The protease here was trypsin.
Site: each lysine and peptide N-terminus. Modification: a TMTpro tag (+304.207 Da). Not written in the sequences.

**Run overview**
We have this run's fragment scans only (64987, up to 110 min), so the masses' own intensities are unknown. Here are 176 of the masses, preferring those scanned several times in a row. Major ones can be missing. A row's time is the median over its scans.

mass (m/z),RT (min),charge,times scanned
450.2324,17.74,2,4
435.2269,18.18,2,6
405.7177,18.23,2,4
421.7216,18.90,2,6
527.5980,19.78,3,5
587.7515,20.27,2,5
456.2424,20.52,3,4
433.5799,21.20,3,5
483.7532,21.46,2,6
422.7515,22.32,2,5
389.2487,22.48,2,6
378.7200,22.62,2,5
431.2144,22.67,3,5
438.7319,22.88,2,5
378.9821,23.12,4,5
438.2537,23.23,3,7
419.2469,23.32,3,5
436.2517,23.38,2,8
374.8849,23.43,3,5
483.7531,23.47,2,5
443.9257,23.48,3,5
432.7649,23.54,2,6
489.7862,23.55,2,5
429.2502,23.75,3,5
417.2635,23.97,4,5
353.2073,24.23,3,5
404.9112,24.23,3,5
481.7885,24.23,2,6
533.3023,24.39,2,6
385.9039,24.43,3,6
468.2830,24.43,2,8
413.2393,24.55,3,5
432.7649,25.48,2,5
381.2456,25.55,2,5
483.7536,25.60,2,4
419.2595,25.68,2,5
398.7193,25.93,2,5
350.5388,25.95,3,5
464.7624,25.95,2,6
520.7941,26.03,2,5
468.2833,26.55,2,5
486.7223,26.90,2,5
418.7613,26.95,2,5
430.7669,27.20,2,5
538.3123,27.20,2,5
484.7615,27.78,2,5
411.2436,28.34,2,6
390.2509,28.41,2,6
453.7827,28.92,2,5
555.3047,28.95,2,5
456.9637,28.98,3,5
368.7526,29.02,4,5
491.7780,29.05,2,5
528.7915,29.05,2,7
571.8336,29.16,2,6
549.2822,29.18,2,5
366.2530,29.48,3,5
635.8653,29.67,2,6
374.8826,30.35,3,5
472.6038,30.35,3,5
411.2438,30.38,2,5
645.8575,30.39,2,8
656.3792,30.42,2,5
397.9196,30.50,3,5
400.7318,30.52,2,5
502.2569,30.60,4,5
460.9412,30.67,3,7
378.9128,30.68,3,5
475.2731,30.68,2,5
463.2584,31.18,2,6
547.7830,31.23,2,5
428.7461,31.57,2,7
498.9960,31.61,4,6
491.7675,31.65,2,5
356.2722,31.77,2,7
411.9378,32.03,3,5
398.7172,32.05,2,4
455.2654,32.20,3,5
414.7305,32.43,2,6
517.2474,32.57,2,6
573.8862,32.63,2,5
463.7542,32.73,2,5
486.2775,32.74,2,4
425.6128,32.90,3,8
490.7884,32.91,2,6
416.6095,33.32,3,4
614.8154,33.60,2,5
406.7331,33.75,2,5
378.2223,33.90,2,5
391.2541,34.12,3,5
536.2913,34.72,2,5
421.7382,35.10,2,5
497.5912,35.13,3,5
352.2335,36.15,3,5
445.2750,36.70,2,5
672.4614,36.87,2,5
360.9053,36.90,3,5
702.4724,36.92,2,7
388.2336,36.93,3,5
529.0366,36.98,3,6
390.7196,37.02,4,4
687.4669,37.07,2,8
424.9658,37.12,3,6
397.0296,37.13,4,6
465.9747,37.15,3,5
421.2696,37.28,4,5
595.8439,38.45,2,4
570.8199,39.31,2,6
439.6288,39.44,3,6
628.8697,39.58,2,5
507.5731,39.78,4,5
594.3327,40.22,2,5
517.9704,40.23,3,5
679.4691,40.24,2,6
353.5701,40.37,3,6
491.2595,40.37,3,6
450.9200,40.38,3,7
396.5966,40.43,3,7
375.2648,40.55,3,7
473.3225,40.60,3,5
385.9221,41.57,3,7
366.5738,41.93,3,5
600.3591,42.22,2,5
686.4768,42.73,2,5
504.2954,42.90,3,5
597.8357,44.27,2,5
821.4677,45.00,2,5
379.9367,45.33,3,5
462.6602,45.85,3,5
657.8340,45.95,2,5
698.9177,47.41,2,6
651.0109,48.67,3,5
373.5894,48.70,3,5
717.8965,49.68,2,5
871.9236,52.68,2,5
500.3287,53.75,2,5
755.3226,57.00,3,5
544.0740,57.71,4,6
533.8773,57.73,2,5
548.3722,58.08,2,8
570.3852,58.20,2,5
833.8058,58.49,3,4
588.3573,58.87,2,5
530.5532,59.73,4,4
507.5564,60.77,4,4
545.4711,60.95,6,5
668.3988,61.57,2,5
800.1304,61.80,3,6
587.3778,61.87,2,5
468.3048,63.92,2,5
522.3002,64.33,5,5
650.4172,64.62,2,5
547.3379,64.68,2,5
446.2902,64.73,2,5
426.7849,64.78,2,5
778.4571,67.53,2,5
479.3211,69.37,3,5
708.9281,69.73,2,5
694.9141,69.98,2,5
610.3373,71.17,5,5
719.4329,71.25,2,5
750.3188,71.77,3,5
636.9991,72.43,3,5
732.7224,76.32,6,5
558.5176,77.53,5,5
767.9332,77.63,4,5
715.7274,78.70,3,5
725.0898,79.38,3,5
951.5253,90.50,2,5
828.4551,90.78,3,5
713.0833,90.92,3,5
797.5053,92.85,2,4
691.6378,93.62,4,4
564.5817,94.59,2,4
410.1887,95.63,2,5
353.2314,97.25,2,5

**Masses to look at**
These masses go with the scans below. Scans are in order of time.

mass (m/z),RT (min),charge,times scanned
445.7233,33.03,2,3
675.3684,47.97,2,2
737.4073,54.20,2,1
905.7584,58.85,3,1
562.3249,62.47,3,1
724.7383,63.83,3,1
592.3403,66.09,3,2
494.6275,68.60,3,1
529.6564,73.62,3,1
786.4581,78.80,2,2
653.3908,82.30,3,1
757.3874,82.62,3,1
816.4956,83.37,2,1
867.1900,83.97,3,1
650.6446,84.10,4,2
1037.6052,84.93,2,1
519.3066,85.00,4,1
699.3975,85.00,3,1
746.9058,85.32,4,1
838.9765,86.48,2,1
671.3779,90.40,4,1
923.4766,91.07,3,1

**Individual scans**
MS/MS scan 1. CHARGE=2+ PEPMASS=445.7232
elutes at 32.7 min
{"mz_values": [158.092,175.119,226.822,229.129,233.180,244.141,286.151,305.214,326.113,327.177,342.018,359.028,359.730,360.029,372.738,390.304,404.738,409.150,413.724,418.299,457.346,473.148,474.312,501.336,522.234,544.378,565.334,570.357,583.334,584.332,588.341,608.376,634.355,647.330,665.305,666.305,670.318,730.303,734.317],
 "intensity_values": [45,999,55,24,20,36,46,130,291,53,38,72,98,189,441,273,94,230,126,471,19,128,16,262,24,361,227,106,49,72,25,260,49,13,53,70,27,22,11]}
Candidate: no reliable match

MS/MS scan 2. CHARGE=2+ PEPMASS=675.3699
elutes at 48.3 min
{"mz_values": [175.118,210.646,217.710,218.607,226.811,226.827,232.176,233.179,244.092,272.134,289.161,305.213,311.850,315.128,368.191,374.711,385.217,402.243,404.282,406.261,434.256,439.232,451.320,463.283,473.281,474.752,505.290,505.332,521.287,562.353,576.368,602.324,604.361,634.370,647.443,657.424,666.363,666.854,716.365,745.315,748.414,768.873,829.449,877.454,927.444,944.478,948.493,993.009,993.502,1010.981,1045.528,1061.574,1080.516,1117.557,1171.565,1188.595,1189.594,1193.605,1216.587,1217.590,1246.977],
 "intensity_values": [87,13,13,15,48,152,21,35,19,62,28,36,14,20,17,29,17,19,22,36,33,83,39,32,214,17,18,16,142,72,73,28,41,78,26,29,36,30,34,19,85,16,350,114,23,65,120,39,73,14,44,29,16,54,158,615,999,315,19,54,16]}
Candidate: ESLNNDVVR
Est. probability: 0.65
Fragment ions: 175.118: y1, 602.324: y5, 716.365: y6, 829.449: y7, 434.256: b1, 521.287: b2, 634.370: b3, 748.414: b4, 406.261: a1, 666.363: precursor-H2O(2+), 666.854: precursor-NH3(2+), 305.213: cleaved tag

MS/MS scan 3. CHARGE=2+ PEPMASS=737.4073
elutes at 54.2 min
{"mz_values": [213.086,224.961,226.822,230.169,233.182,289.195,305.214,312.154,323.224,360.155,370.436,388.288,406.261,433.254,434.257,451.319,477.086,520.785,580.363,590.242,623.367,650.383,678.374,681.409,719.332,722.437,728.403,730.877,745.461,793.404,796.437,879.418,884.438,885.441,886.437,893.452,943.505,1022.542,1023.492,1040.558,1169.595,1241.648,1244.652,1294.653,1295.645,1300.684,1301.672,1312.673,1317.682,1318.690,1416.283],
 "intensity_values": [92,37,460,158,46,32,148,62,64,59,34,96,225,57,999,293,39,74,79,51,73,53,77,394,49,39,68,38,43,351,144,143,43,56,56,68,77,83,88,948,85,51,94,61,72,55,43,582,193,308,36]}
Candidate: EPFDTEK
Est. probability: 0.99
Fragment ions: 451.319: y1, 580.363: y2, 681.409: y3, 796.437: y4, 943.505: y5, 1040.558: y6, 520.785: y6(2+), 434.257: b1, 678.374: b3, 793.404: b4, 1023.492: b6, 1022.542: y6-H2O, 406.261: a1, 650.383: a3, 728.403: precursor-H2O(2+), 360.155: internal PFD, 590.242: internal PFDTE, 305.214: cleaved tag

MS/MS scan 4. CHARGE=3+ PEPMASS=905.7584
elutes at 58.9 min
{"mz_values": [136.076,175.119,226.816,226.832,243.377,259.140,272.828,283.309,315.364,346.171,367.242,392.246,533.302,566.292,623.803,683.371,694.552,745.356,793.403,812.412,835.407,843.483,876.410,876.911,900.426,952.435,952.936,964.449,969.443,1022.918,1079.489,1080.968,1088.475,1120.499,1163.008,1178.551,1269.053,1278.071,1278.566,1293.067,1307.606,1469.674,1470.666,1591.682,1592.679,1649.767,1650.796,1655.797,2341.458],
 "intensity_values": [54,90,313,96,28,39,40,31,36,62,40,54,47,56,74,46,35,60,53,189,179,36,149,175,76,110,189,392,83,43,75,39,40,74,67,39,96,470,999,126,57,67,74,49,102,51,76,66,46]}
Candidate: SYQEYRDYAGVDEGMNGLSTR
Est. probability: 0.99
Fragment ions: 175.119: y1, 533.302: y5, 835.407: y8, 964.449: y9, 1079.489: y10, 1178.551: y11, 1469.674: y14, 952.435: y17(2+), 1080.968: y19(2+), 392.246: b1, 683.371: b3, 812.412: b4, 566.292: b6(2+), 623.803: b7(2+), 876.410: b12(2+), 969.443: b14(2+), 1120.499: b17(2+), 259.140: y2-NH3, 346.171: y3-NH3, 136.076: immonium Y, 876.911: b12(2+)+i, 952.936: y17(2+)+i, 1470.666: y14+i

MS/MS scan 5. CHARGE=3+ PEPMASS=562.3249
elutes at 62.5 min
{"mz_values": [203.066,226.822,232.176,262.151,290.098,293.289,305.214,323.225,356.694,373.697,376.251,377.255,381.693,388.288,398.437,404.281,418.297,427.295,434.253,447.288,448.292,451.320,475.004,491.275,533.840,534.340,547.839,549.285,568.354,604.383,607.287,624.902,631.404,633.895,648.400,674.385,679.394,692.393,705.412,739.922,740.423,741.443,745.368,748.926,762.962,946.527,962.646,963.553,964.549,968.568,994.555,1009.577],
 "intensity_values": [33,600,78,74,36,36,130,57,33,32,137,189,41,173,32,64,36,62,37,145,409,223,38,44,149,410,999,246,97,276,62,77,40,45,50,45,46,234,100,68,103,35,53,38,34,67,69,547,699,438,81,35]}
Candidate: EDLKLSDSAV
Est. probability: 0.70
Fragment ions: 434.253: b1, 549.285: b2, 547.839: b4(2+), 604.383: b5(2+), 705.412: b7(2+), 748.926: b8(2+), 739.922: b8-H2O(2+), 290.098: internal SDS, 305.214: cleaved tag, 740.423: b8-H2O(2+)+i

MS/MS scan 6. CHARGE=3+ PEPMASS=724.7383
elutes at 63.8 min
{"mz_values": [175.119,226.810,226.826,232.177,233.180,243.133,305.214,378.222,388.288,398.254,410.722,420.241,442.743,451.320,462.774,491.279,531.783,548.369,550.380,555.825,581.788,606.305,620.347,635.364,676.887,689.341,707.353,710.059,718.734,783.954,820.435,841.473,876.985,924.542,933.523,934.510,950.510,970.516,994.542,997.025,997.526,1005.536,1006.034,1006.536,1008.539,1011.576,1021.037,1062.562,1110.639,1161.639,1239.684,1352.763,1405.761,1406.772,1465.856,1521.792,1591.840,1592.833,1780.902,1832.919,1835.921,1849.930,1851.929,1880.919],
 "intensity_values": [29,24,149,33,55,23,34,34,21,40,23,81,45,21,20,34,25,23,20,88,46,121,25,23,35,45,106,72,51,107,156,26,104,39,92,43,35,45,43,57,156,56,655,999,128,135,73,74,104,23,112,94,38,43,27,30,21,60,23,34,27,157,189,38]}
Candidate: DADTLLEVSETSKR
Est. probability: 0.99
Fragment ions: 175.119: y1, 398.254: y4(2+), 924.542: y5, 462.774: y5(2+), 1011.576: y6, 1110.639: y7, 555.825: y7(2+), 1239.684: y8, 620.347: y8(2+), 1352.763: y9, 676.887: y9(2+), 1465.856: y10, 783.954: y11(2+), 841.473: y12(2+), 876.985: y13(2+), 420.241: b1, 491.279: b2, 606.305: b3, 707.353: b4, 820.435: b5, 933.523: b6, 1062.562: b7, 1161.639: b8, 994.542: y6-NH3, 689.341: b4-H2O, 718.734: precursor-H2O(3+), 305.214: cleaved tag

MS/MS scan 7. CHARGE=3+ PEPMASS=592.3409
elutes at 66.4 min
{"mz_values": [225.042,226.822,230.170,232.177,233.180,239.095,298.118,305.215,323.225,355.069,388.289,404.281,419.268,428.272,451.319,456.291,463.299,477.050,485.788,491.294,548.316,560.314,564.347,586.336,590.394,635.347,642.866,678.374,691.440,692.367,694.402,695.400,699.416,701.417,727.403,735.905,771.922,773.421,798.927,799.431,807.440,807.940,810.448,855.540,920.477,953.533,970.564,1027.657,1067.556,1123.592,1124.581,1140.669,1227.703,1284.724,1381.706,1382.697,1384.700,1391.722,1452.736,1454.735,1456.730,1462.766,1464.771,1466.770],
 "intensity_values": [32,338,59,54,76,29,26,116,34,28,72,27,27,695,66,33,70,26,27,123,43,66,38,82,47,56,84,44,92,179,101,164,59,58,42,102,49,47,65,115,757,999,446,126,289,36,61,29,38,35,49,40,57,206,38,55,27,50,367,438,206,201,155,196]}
Candidate: WGSGIDFTKR
Est. probability: 0.99
Fragment ions: 855.540: y4, 428.272: y4(2+), 970.564: y5, 485.788: y5(2+), 1140.669: y7, 1227.703: y8, 1284.724: y9, 642.866: y9(2+), 491.294: b1, 548.316: b2, 635.347: b3, 692.367: b4, 920.477: b6, 1067.556: b7, 590.394: y2-NH3, 691.440: y3-NH3, 419.268: y4-H2O(2+), 953.533: y5-NH3, 463.299: a1, 586.336: precursor-H2O(3+), 305.215: cleaved tag

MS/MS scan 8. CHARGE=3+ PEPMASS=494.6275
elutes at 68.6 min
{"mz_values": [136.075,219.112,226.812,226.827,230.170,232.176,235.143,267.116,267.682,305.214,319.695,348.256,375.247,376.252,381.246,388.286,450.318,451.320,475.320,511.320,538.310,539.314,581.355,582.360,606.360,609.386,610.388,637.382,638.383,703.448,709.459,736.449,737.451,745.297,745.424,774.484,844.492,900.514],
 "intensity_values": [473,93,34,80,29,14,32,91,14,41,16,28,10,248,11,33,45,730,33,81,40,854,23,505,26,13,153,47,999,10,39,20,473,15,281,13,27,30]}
Candidate: AYVVYMK
Est. probability: 0.99
Fragment ions: 451.320: y1, 582.360: y2, 745.424: y3, 844.492: y4, 376.252: b1, 539.314: b2, 638.383: b3, 737.451: b4, 900.514: b5, 348.256: a1, 511.320: a2, 610.388: a3, 709.459: a4, 136.075: immonium Y, 305.214: cleaved tag

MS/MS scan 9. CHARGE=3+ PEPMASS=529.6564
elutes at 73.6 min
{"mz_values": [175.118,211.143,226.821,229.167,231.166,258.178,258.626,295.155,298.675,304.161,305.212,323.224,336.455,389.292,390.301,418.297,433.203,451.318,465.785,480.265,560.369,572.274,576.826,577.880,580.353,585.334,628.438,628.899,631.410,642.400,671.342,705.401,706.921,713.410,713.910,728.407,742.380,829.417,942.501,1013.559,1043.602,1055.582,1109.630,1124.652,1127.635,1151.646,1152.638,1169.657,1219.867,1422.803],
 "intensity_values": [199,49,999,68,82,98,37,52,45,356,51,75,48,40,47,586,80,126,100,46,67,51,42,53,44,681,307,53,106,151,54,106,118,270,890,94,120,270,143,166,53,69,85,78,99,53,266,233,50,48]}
Candidate: LPLLSAVREER
Est. probability: 0.99
Fragment ions: 175.118: y1, 304.161: y2, 433.203: y3, 295.155: y4(2+), 480.265: y8(2+), 1169.657: y10, 585.334: y10(2+), 418.297: b1, 628.438: b3, 577.880: b8(2+), 642.400: b9(2+), 706.921: b10(2+), 572.274: y4-NH3, 671.342: y5-NH3, 742.380: y6-NH3, 829.417: y7-NH3, 942.501: y8-NH3, 1055.582: y9-NH3, 1151.646: y10-H2O, 1152.638: y10-NH3, 390.301: a1, 211.143: internal PL, 305.212: cleaved tag

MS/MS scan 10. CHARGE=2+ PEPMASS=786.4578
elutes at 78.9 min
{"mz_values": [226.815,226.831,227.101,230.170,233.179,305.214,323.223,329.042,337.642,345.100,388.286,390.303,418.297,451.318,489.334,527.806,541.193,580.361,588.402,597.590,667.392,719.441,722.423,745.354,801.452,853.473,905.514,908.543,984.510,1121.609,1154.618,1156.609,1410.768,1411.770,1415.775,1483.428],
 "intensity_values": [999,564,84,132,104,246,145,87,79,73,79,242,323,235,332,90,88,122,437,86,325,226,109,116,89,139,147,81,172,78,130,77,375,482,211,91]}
Candidate: IAVMWSEK
Est. probability: 0.99
Fragment ions: 451.318: y1, 580.361: y2, 667.392: y3, 853.473: y4, 984.510: y5, 1154.618: y7, 418.297: b1, 489.334: b2, 588.402: b3, 719.441: b4, 905.514: b5, 390.303: a1, 305.214: cleaved tag

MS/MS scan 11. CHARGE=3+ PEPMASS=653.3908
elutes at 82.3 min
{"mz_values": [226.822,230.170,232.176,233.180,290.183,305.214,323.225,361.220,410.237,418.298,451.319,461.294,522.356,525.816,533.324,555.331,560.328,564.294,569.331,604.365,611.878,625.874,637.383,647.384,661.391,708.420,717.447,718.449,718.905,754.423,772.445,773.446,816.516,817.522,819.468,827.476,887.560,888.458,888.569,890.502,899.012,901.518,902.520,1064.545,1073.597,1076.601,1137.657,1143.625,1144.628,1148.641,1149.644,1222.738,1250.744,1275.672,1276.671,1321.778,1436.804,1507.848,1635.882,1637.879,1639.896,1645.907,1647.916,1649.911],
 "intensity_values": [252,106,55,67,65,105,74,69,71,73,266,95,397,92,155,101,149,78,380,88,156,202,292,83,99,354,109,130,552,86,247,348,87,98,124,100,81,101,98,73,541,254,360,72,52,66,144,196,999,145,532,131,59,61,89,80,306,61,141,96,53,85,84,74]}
Candidate: VREFLTSIADAK
Est. probability: 0.95
Fragment ions: 451.319: y1, 522.356: y2, 637.383: y3, 708.420: y4, 525.816: b6(2+), 1137.657: b7, 569.331: b7(2+), 1250.744: b8, 625.874: b8(2+), 1321.778: b9, 661.391: b9(2+), 1436.804: b10, 718.905: b10(2+), 1507.848: b11, 754.423: b11(2+), 819.468: b4-NH3, 410.237: b4-NH3(2+), 560.328: b7-H2O(2+), 1222.738: a8, 647.384: precursor-H2O(3+), 305.214: cleaved tag
Another precursor seems to contribute: LDAIVAWGR, 2+, precursor 652.89. Ions: 533.324: b2, 604.365: b3, 717.447: b4, 772.445: y7, 816.516: b5

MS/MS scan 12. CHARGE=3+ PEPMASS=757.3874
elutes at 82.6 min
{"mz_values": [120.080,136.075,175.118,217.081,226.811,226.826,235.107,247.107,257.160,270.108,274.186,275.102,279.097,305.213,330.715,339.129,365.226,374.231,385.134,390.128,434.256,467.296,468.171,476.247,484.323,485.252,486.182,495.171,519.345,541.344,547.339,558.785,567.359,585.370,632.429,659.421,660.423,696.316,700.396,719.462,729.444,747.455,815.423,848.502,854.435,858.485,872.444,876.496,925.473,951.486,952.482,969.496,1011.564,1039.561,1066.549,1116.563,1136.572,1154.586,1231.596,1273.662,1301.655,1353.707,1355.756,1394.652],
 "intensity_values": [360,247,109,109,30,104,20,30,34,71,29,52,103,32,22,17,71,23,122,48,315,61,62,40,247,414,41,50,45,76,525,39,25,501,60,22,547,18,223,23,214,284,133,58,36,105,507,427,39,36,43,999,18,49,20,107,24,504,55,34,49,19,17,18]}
Candidate: ELLSQ[Deamidated]YDFPGDDTPIVR
Est. probability: 0.99
Fragment ions: 175.118: y1, 274.186: y2, 484.323: y4, 585.370: y5, 700.396: y6, 815.423: y7, 872.444: y8, 969.496: y9, 485.252: y9(2+), 1116.563: y10, 558.785: y10(2+), 1231.596: y11, 1394.652: y12, 434.256: b1, 547.339: b2, 660.423: b3, 747.455: b4, 876.496: b5, 1039.561: b6, 1154.586: b7, 1301.655: b8, 257.160: y2-NH3, 467.296: y4-NH3, 567.359: y5-H2O, 854.435: y8-H2O, 951.486: y9-H2O, 476.247: y9-H2O(2+), 729.444: b4-H2O, 858.485: b5-H2O, 1136.572: b7-H2O, 519.345: a2, 632.429: a3, 719.462: a4, 848.502: a5, 1011.564: a6, 1273.662: a8, 217.081: internal SQ[Deamidated], 270.108: internal PGD, 279.097: internal YD, 385.134: internal PGDD, 486.182: internal PGDDT, 495.171: internal SQ[Deamidated]YD, 120.080: immonium F, 136.075: immonium Y, 305.213: cleaved tag, 952.482: y9-H2O+i

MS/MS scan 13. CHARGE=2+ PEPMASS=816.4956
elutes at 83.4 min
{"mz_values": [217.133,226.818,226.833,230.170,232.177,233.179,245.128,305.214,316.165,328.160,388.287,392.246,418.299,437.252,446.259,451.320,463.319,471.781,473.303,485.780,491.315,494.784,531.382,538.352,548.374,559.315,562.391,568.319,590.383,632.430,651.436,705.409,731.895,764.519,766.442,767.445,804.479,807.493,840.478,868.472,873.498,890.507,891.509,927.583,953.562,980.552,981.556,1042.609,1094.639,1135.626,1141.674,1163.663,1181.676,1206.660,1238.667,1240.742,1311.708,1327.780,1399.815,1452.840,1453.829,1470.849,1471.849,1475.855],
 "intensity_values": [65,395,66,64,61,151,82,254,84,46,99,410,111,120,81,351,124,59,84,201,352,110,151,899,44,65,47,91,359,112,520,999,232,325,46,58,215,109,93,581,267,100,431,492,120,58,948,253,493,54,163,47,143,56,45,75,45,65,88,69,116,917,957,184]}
Candidate: SVVDYLISK
Est. probability: 0.99
Fragment ions: 451.320: y1, 538.352: y2, 651.436: y3, 764.519: y4, 927.583: y5, 1042.609: y6, 1141.674: y7, 1240.742: y8, 392.246: b1, 491.315: b2, 590.383: b3, 705.409: b4, 868.472: b5, 981.556: b6, 1094.639: b7, 1181.676: b8, 473.303: b2-H2O, 1163.663: b8-H2O, 463.319: a2, 562.391: a3, 840.478: a5, 953.562: a6, 807.493: precursor-H2O(2+), 305.214: cleaved tag

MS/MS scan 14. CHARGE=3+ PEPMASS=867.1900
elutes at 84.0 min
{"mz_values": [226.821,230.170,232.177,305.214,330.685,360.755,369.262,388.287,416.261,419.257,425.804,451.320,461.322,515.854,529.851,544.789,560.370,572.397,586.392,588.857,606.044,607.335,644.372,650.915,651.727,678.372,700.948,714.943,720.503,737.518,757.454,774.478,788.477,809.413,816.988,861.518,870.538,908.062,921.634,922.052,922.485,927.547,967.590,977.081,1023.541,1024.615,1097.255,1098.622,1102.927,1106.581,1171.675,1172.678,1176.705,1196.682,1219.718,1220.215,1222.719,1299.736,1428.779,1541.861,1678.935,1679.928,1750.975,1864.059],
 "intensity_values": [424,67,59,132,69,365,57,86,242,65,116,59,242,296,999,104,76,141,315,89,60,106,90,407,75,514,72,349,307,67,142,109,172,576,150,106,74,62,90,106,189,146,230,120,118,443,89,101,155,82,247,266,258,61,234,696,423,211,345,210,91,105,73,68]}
Candidate: KLAHIEQFGPILVEGLAR
Est. probability: 0.99
Fragment ions: 416.261: y4, 644.372: y6, 757.454: y7, 870.538: y8, 967.590: y9, 1024.615: y10, 1171.675: y11, 1299.736: y12, 1428.779: y13, 1541.861: y14, 1678.935: y15, 737.518: b1, 369.262: b1(2+), 425.804: b2(2+), 921.634: b3, 461.322: b3(2+), 529.851: b4(2+), 586.392: b5(2+), 650.915: b6(2+), 714.943: b7(2+), 788.477: b8(2+), 816.988: b9(2+), 922.052: b11(2+), 861.518: precursor-NH3(3+), 305.214: cleaved tag, 1172.678: y11+i, 1679.928: y15+i
Another precursor seems to contribute: NSTAMLTTFNEVNMKPIMDLRK, 4+, precursor 867.48. Ions: 451.320: y1, 607.335: b3, 678.372: b4, 720.503: y3, 809.413: b5, 1023.541: b7, 1176.705: y7

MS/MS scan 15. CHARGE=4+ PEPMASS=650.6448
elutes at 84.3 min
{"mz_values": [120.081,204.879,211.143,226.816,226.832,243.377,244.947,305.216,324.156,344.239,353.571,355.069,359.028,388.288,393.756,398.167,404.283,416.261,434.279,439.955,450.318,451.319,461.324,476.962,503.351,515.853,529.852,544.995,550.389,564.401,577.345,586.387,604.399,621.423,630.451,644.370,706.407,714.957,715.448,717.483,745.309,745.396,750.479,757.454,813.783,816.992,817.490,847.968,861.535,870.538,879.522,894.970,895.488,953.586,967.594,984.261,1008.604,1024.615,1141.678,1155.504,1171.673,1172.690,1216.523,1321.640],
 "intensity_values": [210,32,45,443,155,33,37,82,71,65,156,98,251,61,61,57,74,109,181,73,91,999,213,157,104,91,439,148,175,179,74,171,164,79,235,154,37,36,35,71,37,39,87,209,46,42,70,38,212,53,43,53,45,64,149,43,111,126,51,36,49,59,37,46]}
The same neutral mass as scan 14, in a different charge state and at about the same time. Recurring here: that scan's b9(2+), y4, y6, y7, y8, y9, y10 and y11.
Candidate: KLAHIEQFGPILVEGLAR
Est. probability: 0.99
Fragment ions: 416.261: y4, 644.370: y6, 757.454: y7, 870.538: y8, 967.594: y9, 1024.615: y10, 1171.673: y11, 461.324: b3(2+), 529.852: b4(2+), 353.571: b4(3+), 586.387: b5(2+), 434.279: b6(3+), 476.962: b7(3+), 816.992: b9(2+), 544.995: b9(3+), 577.345: b10(3+), 120.081: immonium F, 305.216: cleaved tag, 817.490: b9(2+)+i
Another precursor seems to contribute: VVTLSGFVESQAQAEEAVK, 4+, precursor 650.87. Ions: 451.319: y1, 503.351: b2, 550.389: y2, 604.399: b3, 621.423: y3, 717.483: b4, 861.535: b6, 1008.604: b7

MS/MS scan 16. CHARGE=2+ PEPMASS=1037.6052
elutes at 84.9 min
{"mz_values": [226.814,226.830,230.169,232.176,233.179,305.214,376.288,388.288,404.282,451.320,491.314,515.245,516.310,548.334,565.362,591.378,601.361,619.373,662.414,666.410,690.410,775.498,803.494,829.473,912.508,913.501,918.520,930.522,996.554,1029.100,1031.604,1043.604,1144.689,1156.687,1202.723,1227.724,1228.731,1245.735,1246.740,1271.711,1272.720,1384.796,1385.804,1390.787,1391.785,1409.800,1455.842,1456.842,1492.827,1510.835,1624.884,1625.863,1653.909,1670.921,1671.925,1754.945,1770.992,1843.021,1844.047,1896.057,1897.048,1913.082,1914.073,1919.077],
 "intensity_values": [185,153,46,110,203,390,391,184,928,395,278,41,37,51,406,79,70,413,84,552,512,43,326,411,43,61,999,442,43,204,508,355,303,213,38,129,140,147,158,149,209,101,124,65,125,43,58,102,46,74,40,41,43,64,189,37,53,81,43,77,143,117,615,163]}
Candidate: VSQALDILTYTNK
Est. probability: 0.99
Fragment ions: 451.320: y1, 565.362: y2, 666.410: y3, 829.473: y4, 930.522: y5, 1043.604: y6, 1156.687: y7, 1271.711: y8, 1384.796: y9, 1455.842: y10, 1670.921: y12, 404.282: b1, 491.314: b2, 619.373: b3, 690.410: b4, 803.494: b5, 918.520: b6, 1031.604: b7, 1144.689: b8, 1245.735: b9, 548.334: y2-NH3, 912.508: y5-H2O, 913.501: y5-NH3, 1653.909: y12-NH3, 601.361: b3-H2O, 1227.724: b9-H2O, 1390.787: b10-H2O, 1492.827: b11-NH3, 376.288: a1, 591.378: a3, 662.414: a4, 775.498: a5, 1029.100: precursor-NH3(2+), 305.214: cleaved tag, 1228.731: b9-H2O+i, 1246.740: b9+i, 1272.720: y8+i, 1385.804: y9+i, 1456.842: y10+i

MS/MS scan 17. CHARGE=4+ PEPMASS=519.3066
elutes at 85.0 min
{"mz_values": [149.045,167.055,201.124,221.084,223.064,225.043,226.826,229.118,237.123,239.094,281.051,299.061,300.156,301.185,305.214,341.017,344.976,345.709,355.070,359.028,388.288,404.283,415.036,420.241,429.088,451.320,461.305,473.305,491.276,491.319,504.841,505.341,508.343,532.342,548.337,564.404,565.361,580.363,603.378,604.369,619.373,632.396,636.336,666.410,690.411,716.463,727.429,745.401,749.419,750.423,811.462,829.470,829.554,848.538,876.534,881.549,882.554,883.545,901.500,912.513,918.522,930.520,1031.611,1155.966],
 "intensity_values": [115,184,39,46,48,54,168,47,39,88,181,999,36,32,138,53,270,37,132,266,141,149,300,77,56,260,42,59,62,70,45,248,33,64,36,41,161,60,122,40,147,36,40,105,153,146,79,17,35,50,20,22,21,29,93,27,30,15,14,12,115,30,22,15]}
The same neutral mass as scan 16, in a different charge state and at about the same time. Shared peaks include scan 16's b4, b6, b7, y1, y2, y3, y4 and y5.
Candidate: VSQALDILTYTNK
Est. probability: 0.99
Fragment ions: 451.320: y1, 565.361: y2, 666.410: y3, 829.470: y4, 930.520: y5, 404.283: b1, 491.319: b2, 619.373: b3, 690.411: b4, 918.522: b6, 1031.611: b7, 548.337: y2-NH3, 811.462: y4-H2O, 912.513: y5-H2O, 473.305: b2-H2O, 901.500: b6-NH3, 300.156: internal ALD, 305.214: cleaved tag

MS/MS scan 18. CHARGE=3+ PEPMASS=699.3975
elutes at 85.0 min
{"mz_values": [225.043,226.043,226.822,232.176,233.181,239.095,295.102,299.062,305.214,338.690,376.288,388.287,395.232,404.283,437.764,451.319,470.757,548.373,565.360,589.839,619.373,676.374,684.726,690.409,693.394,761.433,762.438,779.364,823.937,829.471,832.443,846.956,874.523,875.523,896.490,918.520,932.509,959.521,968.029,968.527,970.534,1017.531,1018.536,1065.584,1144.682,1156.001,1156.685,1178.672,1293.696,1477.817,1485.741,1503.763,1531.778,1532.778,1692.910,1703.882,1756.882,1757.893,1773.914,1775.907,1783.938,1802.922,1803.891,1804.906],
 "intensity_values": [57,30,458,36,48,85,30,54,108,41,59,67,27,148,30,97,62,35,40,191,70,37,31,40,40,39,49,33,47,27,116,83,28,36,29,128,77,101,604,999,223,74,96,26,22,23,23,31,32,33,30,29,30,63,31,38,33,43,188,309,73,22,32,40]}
Candidate: none found

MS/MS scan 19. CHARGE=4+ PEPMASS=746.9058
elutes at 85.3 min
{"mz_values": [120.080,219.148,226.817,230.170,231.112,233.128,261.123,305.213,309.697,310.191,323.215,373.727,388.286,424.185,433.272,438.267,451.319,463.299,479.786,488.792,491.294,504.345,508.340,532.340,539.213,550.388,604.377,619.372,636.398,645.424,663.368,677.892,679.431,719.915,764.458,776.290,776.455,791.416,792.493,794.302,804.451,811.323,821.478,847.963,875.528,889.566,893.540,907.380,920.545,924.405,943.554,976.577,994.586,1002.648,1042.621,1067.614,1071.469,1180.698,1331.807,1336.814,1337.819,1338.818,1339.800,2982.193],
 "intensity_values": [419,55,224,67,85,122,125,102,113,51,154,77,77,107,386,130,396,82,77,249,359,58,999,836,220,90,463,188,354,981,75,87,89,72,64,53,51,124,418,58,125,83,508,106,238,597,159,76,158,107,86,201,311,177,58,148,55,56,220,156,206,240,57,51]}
Candidate: QVLFTTPYYDNSALFVGQQGK
Est. probability: 0.99
Fragment ions: 451.319: y1, 508.340: y2, 636.398: y3, 764.458: y4, 821.478: y5, 920.545: y6, 1067.614: y7, 1180.698: y8, 433.272: b1, 532.340: b2, 645.424: b3, 792.493: b4, 893.540: b5, 994.586: b6, 619.372: y3-NH3, 310.191: y3-NH3(2+), 804.451: y5-NH3, 875.528: b5-H2O, 976.577: b6-H2O, 504.345: a2, 233.128: internal PY-CO, 261.123: internal PY, 424.185: internal PYY, 539.213: internal PYYD, 120.080: immonium F, 305.213: cleaved tag

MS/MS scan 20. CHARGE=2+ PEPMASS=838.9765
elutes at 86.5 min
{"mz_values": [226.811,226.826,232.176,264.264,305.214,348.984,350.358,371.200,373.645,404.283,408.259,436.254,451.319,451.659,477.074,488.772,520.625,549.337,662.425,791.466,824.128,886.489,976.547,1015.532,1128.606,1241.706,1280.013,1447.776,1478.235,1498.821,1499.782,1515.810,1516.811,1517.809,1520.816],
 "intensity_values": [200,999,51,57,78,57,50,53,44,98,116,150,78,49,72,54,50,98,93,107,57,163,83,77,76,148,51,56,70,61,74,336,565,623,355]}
Candidate: MLLEQGWLVGAR
Est. probability: 0.90
Fragment ions: 886.489: y8, 1015.532: y9, 1128.606: y10, 1241.706: y11, 436.254: b1, 549.337: b2, 662.425: b3, 791.466: b4, 976.547: b6, 371.200: y7-NH3(2+), 408.259: a1, 305.214: cleaved tag

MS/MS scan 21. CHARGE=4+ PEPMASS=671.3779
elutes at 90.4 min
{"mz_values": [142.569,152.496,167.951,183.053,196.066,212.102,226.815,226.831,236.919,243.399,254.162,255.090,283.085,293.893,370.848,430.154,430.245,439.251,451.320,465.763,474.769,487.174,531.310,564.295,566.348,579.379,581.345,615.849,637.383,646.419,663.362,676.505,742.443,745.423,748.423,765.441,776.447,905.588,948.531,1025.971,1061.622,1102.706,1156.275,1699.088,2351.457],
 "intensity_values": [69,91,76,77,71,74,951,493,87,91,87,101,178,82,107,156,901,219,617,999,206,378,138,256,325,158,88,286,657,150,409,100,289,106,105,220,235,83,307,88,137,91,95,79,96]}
Candidate: SGDVLTALVLMQTGNIQADK
Est. probability: 0.90
Fragment ions: 451.320: y1, 566.348: y2, 637.383: y3, 765.441: y4, 564.295: b3, 663.362: b4, 776.447: b5, 948.531: b7, 1061.622: b8, 748.423: y4-NH3

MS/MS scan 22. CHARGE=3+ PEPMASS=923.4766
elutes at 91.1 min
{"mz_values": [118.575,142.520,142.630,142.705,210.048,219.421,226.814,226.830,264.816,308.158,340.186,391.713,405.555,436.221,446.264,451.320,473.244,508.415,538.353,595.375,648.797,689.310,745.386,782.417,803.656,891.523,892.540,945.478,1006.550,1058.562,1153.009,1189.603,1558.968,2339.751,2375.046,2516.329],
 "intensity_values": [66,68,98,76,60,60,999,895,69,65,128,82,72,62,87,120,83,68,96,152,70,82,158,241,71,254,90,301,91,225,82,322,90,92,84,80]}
Candidate: WYQYLMPLEAYDPAQGSK
Est. probability: 0.99
Fragment ions: 451.320: y1, 538.353: y2, 595.375: y3, 891.523: y6, 446.264: y6(2+), 1006.550: y7, 782.417: b3, 945.478: b4, 1058.562: b5, 1189.603: b6, 340.186: internal PLE, 689.310: internal PLEAYD

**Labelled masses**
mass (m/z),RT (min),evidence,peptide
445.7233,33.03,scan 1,not assigned
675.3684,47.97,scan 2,ESLNNDVVR (uncertain)
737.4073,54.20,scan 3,EPFDTEK
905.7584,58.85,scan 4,SYQEYRDYAGVDEGMNGLSTR
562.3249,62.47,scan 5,EDLKLSDSAV (uncertain)
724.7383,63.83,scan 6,DADTLLEVSETSKR
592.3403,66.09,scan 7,WGSGIDFTKR
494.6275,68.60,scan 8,AYVVYMK
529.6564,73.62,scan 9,LPLLSAVREER
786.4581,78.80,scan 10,IAVMWSEK
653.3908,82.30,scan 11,VREFLTSIADAK
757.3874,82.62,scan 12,ELLSQ[Deamidated]YDFPGDDTPIVR
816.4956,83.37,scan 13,SVVDYLISK
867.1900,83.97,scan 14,KLAHIEQFGPILVEGLAR
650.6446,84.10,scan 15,KLAHIEQFGPILVEGLAR
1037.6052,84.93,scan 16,VSQALDILTYTNK
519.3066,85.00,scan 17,VSQALDILTYTNK
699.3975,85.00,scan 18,not assigned
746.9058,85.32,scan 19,QVLFTTPYYDNSALFVGQQGK
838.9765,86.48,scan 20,MLLEQGWLVGAR
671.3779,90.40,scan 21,SGDVLTALVLMQTGNIQADK
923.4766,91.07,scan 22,WYQYLMPLEAYDPAQGSK